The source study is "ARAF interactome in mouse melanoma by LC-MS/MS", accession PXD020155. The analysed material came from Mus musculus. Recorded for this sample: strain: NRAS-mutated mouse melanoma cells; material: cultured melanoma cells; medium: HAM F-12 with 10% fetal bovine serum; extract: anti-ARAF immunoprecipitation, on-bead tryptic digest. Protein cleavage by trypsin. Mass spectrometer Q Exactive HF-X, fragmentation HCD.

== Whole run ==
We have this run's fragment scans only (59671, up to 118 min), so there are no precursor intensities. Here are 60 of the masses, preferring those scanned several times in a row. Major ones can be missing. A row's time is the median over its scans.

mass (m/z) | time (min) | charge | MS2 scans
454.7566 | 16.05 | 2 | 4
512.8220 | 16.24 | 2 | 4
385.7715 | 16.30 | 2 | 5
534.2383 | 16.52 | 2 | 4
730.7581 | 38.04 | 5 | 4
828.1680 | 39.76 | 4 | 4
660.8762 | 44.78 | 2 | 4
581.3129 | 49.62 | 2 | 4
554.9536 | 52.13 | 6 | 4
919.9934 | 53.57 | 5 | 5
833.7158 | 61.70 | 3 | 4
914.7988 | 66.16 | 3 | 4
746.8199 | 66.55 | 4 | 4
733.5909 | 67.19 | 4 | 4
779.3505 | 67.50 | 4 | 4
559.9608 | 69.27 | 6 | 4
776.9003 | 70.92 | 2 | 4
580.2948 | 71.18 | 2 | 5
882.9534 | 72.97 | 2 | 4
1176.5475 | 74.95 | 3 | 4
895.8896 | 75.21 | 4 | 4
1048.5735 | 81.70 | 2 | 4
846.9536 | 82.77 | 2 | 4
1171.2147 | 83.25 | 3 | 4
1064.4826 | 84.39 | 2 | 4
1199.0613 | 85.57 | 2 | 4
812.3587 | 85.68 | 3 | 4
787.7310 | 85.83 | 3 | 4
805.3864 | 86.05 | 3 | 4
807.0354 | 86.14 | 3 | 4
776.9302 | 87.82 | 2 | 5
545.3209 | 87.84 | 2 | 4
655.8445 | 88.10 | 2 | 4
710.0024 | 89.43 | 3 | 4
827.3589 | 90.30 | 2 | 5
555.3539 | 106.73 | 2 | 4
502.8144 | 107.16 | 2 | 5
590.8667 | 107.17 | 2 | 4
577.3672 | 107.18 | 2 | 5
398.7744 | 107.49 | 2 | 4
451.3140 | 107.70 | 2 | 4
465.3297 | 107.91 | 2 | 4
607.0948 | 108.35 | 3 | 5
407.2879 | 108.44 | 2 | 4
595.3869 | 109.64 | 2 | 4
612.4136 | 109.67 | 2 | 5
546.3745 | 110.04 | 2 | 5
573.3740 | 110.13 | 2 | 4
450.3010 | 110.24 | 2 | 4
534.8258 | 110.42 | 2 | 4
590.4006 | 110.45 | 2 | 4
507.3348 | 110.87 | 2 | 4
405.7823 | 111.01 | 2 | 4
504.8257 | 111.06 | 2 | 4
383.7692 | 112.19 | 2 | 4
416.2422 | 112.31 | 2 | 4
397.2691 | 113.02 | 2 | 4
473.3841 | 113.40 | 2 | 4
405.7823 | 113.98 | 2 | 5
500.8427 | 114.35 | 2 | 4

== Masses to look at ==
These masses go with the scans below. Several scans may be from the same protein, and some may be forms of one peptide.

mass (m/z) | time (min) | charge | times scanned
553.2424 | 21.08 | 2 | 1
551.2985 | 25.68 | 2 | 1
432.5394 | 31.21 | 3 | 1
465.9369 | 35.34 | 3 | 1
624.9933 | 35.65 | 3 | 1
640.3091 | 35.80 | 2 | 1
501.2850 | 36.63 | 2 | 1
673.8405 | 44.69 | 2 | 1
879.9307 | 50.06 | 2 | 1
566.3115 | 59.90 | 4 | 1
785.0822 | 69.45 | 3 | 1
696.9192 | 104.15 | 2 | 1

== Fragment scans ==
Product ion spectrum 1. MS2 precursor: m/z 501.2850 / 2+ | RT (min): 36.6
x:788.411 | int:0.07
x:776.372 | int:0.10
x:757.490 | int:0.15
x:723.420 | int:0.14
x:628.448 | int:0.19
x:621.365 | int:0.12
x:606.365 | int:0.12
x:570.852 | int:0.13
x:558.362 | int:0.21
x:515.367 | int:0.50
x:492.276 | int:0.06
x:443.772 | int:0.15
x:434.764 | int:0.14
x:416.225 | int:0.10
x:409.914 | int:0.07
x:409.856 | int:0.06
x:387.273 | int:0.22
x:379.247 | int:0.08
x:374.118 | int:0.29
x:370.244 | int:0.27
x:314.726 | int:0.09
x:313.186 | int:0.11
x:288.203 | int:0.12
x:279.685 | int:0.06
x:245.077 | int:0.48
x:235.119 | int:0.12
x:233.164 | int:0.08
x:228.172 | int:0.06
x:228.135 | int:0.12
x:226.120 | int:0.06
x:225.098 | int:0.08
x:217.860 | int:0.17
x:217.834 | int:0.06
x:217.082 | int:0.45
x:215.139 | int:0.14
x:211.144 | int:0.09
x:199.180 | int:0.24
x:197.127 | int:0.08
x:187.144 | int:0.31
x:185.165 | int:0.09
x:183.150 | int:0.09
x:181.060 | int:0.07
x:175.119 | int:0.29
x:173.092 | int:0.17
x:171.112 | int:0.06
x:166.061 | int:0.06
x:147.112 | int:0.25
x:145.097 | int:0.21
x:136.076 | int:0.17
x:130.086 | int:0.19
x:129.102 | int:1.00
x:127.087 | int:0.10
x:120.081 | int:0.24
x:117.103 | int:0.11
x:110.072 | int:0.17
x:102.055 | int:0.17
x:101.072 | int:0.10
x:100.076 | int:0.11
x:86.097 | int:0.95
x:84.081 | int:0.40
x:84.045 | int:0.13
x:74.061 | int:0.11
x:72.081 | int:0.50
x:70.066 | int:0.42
Identified fragments: immonium V at 72.081; immonium E-H2O at 84.045; immonium K-NH3 at 84.081; immonium L/I at 86.097; immonium E at 102.055; y1 at 175.119; a2 at 217.082; KV internal at 228.172; b2 at 245.077; y2 at 288.203; y5(2+) at 314.726; y3-NH3 at 370.244; b3 at 374.118; y6(2+) at 379.247; y3 at 387.273; y7-H2O(2+) at 434.764; y7(2+) at 443.772; parent-H2O(2+) at 492.276; y4 at 515.367; y5 at 628.448; y6 at 757.490
Sequence: DEEIKVLR
Certainty: confident

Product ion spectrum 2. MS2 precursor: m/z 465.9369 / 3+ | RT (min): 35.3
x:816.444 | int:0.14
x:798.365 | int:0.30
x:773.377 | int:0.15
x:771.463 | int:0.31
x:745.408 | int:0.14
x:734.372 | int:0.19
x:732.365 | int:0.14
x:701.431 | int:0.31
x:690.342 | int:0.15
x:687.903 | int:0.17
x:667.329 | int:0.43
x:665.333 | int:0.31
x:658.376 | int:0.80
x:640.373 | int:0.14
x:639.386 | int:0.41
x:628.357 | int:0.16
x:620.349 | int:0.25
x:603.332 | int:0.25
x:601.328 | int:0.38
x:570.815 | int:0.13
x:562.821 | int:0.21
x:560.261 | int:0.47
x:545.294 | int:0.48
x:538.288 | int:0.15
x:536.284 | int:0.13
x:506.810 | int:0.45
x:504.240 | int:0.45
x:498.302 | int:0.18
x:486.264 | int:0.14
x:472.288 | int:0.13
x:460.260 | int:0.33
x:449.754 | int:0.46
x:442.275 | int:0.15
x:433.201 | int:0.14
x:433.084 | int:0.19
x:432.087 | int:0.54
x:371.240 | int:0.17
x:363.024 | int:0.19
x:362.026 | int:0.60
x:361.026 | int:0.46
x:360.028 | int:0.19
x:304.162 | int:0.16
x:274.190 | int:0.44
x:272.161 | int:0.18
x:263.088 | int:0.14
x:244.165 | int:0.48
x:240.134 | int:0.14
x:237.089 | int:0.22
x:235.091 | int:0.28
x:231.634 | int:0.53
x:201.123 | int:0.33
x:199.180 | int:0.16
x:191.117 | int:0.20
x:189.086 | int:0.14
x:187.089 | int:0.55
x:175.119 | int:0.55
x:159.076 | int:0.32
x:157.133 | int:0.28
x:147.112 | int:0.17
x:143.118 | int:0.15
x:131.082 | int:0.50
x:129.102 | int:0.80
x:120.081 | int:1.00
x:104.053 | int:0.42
Identified fragments: b2-NH3(2+) at 120.081; y1 at 175.119; y4 at 442.275; y7(2+) at 449.754; parent-NH3(3+) at 460.260; b4 at 498.302; b9(2+) at 562.821; y9(2+) at 570.815; y10(2+) at 620.349; y5 at 628.357
Sequence: RVLENRWLGPR
Certainty: confident
Probably mixed in: SAILEATPK, charge 2, m/z 465.27; its peaks: y1 at 147.112; b2 at 159.076; y2 at 244.165; b3 at 272.161; y5 at 545.294; y6 at 658.376; y7 at 771.463

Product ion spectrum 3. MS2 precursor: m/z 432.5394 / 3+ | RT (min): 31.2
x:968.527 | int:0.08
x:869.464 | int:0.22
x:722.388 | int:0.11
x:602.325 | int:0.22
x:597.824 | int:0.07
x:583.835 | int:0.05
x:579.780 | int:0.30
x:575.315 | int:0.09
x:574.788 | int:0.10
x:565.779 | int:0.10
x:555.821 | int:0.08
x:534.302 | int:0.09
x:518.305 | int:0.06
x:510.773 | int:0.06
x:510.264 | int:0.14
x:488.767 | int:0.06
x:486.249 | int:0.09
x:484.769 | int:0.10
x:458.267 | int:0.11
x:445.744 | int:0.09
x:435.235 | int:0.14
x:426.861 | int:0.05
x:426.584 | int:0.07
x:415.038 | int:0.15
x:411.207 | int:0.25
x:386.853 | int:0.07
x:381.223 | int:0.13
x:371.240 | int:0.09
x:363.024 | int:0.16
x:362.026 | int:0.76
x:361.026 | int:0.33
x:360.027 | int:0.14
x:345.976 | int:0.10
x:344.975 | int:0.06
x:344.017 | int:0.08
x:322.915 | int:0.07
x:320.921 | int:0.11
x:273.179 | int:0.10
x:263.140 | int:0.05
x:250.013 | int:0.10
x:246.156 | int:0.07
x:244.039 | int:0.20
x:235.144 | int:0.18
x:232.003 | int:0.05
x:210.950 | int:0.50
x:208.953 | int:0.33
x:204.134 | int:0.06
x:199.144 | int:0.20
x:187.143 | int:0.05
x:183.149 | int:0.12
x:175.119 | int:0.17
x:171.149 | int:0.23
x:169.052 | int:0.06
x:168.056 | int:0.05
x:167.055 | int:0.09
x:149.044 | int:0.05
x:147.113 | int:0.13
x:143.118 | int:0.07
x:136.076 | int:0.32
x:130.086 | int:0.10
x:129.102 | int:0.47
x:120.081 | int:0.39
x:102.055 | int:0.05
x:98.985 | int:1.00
Identified fragments: immonium E at 102.055; immonium F at 120.081; y1 at 175.119; y3 at 371.240; y6(2+) at 381.223; parent-CH4SO(3+) at 411.207; parent-NH3(3+) at 426.861; y7(2+) at 445.744; y4 at 458.267; y8(2+) at 510.264; y9-H2O(2+) at 565.779; y9(2+) at 574.788
Sequence: M[+15.9949]EEEFRSPVR
Certainty: fairly confident

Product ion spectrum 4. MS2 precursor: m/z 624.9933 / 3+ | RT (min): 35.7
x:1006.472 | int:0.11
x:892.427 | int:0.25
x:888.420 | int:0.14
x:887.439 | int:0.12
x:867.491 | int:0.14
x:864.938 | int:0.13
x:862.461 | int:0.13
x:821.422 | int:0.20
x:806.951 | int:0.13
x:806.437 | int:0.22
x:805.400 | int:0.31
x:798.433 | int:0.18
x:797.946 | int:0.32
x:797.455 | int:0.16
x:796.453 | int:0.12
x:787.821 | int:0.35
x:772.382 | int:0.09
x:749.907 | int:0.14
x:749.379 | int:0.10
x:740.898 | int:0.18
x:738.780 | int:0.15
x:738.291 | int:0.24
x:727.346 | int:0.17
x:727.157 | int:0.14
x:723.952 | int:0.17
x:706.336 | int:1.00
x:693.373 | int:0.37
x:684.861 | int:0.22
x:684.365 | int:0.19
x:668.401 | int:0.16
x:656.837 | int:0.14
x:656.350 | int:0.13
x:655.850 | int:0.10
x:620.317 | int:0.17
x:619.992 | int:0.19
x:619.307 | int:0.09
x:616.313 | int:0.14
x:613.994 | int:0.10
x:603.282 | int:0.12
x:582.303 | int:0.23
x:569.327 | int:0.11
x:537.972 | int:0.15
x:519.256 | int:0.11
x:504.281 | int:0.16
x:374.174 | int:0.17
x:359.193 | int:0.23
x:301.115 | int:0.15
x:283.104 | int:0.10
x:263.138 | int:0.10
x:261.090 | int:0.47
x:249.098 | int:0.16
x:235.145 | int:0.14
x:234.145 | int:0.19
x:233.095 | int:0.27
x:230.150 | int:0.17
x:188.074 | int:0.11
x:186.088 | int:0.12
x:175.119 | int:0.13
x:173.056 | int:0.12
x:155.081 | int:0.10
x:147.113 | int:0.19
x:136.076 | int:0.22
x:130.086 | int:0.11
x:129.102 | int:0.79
Identified fragments: y1-H2O at 129.102; y1-NH3 at 130.086; y1 at 147.113; b2 at 230.150; y2 at 234.145; b3 at 359.193; y5 at 504.281; b5 at 569.327; y13(2+) at 603.282; y6 at 619.307; b6 at 668.401; y7 at 706.336; y16-NH3(2+) at 749.379; b8 at 796.453; y8 at 805.400; b9 at 867.491; y9 at 892.427; y10 at 1006.472
Sequence: TKEPLVAGANSVSDNGVSK
Certainty: confident

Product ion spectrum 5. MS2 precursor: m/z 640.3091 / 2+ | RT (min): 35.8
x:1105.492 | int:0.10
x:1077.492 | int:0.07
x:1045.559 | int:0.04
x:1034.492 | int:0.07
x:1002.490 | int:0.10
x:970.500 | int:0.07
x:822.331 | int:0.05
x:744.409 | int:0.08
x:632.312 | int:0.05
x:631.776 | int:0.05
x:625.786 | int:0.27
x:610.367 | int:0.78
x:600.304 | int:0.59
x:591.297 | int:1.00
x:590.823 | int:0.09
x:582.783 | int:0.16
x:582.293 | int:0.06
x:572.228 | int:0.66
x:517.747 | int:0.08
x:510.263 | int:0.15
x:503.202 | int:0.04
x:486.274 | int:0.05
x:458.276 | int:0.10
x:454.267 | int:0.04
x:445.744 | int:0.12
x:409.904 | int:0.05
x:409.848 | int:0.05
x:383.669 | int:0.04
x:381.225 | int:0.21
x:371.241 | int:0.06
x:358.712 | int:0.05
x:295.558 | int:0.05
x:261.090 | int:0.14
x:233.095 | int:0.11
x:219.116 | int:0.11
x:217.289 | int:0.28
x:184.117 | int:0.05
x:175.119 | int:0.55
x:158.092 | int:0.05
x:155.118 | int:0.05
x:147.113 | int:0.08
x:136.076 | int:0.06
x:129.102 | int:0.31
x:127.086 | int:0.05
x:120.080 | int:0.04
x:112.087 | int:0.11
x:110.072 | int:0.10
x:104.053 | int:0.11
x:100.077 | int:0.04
Against scan 3, the neutral mass is about 15.99 Da lighter. Shared peaks include scan 3's y1, y3, y4, y6(2+), y7(2+) and y8(2+).
Identified fragments: immonium M at 104.053; immonium R-NH3 at 112.087; immonium F at 120.080; y1-NH3 at 158.092; y1 at 175.119; a2 at 233.095; b2 at 261.090; y3 at 371.241; y6(2+) at 381.225; y7(2+) at 445.744; y4 at 458.276; y8(2+) at 510.263; y6-NH3 at 744.409; b6 at 822.331; y8-NH3 at 1002.490; b9 at 1105.492
Sequence: MEEEFRSPVR
Certainty: confident

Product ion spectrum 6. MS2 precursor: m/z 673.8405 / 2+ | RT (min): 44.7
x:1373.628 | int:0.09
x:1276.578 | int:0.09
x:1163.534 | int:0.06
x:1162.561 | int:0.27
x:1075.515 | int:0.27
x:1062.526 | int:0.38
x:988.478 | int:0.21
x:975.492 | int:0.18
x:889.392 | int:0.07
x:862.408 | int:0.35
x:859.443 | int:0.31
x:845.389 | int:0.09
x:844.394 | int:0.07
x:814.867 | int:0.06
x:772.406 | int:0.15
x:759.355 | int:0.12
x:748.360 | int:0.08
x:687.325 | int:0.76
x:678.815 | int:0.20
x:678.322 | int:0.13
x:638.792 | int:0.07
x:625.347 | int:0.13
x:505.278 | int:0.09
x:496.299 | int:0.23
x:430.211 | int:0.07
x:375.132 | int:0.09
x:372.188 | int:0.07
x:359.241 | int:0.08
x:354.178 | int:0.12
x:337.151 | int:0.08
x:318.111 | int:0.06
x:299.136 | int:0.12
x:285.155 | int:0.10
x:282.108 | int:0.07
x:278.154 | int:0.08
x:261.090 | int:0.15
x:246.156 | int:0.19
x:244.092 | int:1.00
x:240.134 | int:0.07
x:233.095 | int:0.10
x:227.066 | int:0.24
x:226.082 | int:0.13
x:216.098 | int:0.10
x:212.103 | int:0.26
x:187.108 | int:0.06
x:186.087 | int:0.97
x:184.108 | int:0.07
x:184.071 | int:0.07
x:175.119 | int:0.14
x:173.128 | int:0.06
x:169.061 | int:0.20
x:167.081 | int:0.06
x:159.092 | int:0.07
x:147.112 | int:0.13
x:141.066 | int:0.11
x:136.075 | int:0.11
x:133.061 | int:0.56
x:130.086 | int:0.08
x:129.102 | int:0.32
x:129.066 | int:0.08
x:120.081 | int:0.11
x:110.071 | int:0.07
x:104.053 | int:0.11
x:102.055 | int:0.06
Identified fragments: immonium E at 102.055; immonium M at 104.053; y1-H2O at 129.102; y1-NH3 at 130.086; y1 at 147.112; b2-NH3 at 169.061; b2 at 186.087; y2 at 278.154; b3 at 285.155; b4-H2O at 354.178; b4 at 372.188; y4 at 505.278; y6 at 748.360; y7-H2O at 844.394; y7-NH3 at 845.389; y7 at 862.408; y8 at 975.492; y9 at 1062.526
Sequence: ANVSINNENLMK
Certainty: confident
Probably mixed in: DQMEGSPNSSESFEHIAR, charge 3, m/z 674.29; its peaks: y1 at 175.119; b2 at 244.092; y2 at 246.156; y3 at 359.241; b3 at 375.132; y4 at 496.299; y6 at 772.406; y7 at 859.443; y8 at 988.478; y9 at 1075.515

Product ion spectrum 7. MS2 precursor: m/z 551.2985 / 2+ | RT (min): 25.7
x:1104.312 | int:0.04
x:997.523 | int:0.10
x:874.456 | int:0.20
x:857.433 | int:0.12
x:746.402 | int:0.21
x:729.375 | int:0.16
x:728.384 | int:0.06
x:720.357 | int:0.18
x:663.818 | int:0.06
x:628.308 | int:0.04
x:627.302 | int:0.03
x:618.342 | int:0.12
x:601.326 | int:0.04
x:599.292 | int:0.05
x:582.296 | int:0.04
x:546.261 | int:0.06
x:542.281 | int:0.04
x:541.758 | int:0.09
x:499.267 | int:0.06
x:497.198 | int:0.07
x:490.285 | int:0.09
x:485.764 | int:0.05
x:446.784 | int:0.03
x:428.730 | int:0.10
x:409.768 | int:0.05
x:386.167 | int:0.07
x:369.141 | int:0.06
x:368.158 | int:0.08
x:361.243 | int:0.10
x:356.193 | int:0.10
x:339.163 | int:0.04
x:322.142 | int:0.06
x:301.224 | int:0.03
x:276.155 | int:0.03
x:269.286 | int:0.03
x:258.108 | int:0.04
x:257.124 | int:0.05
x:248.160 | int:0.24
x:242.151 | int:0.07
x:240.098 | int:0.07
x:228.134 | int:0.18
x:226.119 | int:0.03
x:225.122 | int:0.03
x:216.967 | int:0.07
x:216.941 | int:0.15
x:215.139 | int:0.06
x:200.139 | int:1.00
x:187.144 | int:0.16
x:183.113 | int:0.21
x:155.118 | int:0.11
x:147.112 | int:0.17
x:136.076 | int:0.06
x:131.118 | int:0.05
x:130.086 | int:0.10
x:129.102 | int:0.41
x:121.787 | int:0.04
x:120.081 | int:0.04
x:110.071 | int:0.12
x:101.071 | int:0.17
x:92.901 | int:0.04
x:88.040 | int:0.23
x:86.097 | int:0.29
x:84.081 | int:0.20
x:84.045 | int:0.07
Identified fragments: immonium E-H2O at 84.045; immonium K-NH3 at 84.081; immonium L/I at 86.097; immonium Q at 101.071; y1-H2O at 129.102; y1-NH3 at 130.086; y1 at 147.112; IT-CO internal at 187.144; a2 at 200.139; IT internal at 215.139; b2 at 228.134; QE-H2O internal at 240.098; LQ internal at 242.151; y2 at 248.160; QQ internal at 257.124; QE internal at 258.108; b3-NH3 at 339.163; b3 at 356.193; y3 at 361.243; QQE-H2O internal at 368.158; QQE internal at 386.167; y7-H2O(2+) at 428.730; y8-NH3(2+) at 485.764; y4 at 490.285; y5-NH3 at 601.326; y5 at 618.342; y6-H2O at 728.384; y6-NH3 at 729.375; y6 at 746.402; y7-NH3 at 857.433; y7 at 874.456
Sequence: NLQQQEITK
Certainty: confident

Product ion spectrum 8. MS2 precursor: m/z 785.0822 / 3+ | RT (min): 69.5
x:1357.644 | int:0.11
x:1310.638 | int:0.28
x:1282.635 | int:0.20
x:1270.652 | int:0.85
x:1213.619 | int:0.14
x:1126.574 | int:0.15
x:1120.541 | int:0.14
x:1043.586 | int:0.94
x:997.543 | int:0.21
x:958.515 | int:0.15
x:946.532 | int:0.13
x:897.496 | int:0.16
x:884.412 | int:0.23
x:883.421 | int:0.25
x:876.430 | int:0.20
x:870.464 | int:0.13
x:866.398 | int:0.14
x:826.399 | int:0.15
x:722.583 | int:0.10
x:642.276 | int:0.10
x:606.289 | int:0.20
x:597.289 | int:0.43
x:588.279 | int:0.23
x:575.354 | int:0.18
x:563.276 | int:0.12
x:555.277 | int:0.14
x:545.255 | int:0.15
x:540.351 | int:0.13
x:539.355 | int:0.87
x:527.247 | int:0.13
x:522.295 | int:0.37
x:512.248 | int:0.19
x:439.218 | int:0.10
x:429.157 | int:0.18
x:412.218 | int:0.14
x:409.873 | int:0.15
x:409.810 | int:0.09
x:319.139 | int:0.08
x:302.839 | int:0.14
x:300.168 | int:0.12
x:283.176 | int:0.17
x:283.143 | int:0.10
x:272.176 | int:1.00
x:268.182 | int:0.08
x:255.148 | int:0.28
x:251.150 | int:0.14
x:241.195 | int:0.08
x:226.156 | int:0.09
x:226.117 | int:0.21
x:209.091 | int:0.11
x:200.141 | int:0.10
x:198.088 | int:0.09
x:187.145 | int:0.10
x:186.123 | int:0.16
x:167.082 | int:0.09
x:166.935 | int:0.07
Identified fragments: SLNP internal at 412.218; b8(2+) at 512.248; y10(2+) at 522.295; y5 at 575.354; b10-H2O(2+) at 597.289; b10(2+) at 606.289; b7 at 876.430; y9 at 946.532; y10 at 1043.586; b11 at 1310.638
Sequence: [+42.0106]-SEPHRVQFTSVPGSLNPAFLK
Certainty: fairly confident

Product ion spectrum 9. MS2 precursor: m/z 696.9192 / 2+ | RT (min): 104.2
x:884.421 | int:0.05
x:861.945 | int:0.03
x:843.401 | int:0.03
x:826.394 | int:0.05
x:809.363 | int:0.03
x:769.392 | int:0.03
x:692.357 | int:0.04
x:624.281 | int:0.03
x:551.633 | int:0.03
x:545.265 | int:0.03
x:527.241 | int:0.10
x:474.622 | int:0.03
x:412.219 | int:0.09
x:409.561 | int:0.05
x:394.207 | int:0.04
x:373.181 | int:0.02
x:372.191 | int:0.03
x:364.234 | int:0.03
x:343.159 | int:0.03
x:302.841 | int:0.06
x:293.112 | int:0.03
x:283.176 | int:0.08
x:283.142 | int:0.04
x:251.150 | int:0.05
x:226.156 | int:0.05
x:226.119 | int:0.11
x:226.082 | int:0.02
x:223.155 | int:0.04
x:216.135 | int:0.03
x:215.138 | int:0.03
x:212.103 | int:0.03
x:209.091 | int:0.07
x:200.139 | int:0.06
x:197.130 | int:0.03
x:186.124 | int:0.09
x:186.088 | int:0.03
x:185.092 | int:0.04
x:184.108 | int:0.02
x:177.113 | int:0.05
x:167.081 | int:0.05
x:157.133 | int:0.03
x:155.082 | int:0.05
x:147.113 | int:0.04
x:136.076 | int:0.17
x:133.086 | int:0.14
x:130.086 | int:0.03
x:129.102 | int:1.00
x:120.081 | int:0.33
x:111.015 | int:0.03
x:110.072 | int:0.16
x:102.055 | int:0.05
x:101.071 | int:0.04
Identified fragments: none
Sequence: not identified

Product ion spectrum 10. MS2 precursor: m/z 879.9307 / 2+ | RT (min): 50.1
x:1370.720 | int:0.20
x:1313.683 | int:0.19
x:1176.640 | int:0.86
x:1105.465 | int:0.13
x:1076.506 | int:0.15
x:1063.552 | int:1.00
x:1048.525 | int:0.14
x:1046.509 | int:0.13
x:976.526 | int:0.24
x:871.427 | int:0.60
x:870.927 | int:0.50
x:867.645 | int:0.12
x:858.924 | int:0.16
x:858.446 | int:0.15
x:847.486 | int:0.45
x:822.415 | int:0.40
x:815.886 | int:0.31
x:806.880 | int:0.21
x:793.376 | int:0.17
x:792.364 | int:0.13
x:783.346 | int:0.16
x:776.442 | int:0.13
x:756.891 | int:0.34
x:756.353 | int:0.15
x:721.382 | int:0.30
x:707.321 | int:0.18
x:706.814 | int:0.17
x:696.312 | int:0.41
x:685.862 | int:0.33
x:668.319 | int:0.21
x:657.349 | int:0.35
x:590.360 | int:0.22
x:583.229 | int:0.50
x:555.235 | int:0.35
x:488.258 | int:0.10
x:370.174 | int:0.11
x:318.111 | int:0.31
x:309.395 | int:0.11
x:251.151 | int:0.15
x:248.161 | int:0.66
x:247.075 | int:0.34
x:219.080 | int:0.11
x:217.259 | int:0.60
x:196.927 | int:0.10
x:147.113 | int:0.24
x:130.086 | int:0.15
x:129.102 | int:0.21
Identified fragments: y1-H2O at 129.102; y1-NH3 at 130.086; y1 at 147.113; a2 at 219.080; b2 at 247.075; y2 at 248.161; HL internal at 251.151; b3 at 318.111; a6 at 555.235; b6 at 583.229; y5 at 590.360; y11(2+) at 657.349; a7 at 668.319; y12(2+) at 685.862; b7 at 696.312; y13(2+) at 721.382; b14(2+) at 756.353; y6 at 776.442; b8 at 783.346; b15(2+) at 806.880; y15(2+) at 822.415; y7 at 847.486; parent-H2O(2+) at 870.927; parent-NH3(2+) at 871.427; y8 at 976.526; y9 at 1063.552; y10 at 1176.640; y11 at 1313.683; y12 at 1370.720
Sequence: DMAAGHLSEAWSRVTK
Certainty: confident

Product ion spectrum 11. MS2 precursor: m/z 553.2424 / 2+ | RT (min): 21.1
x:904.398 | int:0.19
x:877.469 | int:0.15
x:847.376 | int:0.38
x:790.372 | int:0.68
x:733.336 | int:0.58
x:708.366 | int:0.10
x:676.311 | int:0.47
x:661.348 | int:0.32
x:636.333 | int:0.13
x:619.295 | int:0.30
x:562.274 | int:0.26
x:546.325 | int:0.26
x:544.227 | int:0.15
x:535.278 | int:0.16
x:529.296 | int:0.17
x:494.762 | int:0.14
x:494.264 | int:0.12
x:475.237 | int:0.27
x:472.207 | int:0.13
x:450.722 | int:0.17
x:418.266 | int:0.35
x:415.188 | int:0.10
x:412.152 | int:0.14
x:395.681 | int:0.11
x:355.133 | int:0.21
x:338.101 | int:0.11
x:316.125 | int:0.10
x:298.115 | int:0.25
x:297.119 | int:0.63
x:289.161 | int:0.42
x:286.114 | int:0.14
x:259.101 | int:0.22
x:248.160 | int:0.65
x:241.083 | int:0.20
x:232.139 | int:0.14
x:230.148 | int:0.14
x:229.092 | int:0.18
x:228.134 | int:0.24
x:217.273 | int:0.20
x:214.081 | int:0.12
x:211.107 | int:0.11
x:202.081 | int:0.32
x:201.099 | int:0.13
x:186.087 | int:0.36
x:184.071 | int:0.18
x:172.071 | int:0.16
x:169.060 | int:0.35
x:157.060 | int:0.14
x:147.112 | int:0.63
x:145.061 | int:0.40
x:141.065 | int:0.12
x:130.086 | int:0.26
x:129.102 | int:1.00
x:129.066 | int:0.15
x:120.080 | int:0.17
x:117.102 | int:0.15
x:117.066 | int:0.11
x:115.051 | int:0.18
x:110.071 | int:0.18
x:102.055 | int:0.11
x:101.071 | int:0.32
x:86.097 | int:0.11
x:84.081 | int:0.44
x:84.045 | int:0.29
Identified fragments: a2 at 117.066; b2 at 145.061; GGG internal at 172.071; b3-H2O at 184.071; b3 at 202.081; GGGG internal at 229.092; y2 at 232.139; b4 at 259.101; y3 at 289.161; b5-H2O at 298.115; b5 at 316.125; b6-H2O at 355.133; y9(2+) at 395.681; b7-H2O at 412.152; y10-H2O(2+) at 415.188; y12-H2O(2+) at 472.207; y4 at 475.237; parent-H2O(2+) at 544.227; y5 at 562.274; y6 at 619.295; y7 at 676.311; y8 at 733.336; y9 at 790.372; y10 at 847.376; y11 at 904.398
Sequence: SGGGGGGGGSWGGR
Certainty: confident

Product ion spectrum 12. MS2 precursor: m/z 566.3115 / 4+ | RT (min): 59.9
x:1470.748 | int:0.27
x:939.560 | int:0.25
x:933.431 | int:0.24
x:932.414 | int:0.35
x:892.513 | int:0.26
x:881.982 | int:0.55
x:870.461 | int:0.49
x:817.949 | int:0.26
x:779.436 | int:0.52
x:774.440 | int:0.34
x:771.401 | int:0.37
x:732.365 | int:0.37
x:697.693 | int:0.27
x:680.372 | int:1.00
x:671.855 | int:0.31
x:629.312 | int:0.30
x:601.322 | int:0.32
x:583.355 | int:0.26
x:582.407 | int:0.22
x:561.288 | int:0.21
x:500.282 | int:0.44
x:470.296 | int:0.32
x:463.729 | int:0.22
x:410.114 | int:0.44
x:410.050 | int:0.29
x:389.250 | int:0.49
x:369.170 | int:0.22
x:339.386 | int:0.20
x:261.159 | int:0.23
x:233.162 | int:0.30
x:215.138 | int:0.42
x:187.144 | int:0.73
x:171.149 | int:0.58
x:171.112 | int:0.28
Identified fragments: b2 at 171.112; y4 at 389.250; y5-NH3 at 500.282; b6 at 629.312; y6 at 680.372; y7 at 779.436; y16(2+) at 881.982
Sequence: IGDTIEFRGPNGLLVYQGKGK
Certainty: fairly confident

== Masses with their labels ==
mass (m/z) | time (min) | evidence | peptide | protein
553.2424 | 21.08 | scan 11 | SGGGGGGGGSWGGR | Hnrnpa0
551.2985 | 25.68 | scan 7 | NLQQQEITK | Kif1b
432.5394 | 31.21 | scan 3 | M[+15.9949]EEEFRSPVR | Mycbp2
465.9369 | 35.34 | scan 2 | RVLENRWLGPR | Mycbp2
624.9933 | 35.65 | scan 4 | TKEPLVAGANSVSDNGVSK | Kif1b
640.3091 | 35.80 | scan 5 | MEEEFRSPVR | Mycbp2
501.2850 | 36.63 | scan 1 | DEEIKVLR | Kif1b
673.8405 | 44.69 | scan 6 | ANVSINNENLMK | Polr1b
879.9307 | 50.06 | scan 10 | DMAAGHLSEAWSRVTK | Mycbp2
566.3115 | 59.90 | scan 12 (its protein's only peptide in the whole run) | IGDTIEFRGPNGLLVYQGKGK | Cyb5r3 (rests on one peptide)
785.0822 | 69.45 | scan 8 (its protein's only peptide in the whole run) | [+42.0106]-SEPHRVQFTSVPGSLNPAFLK | Ubn1 (rests on one peptide)
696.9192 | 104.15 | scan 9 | not assigned | -

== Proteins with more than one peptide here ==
- Scans 1, 4 and 7: 3 peptides of Isoform 3 of Kinesin-like protein KIF1B (Kif1b, Q60575-3). These scans cover residues 841-848, 874-892 and 931-939 of its 1150 residues.
- Scans 2, 3, 5 and 10: 3 peptides of E3 ubiquitin-protein ligase MYCBP2 (Mycbp2, Q7TPH6). These scans cover residues 4252-4267, 4280-4289 and 4528-4538 of its 4749 residues.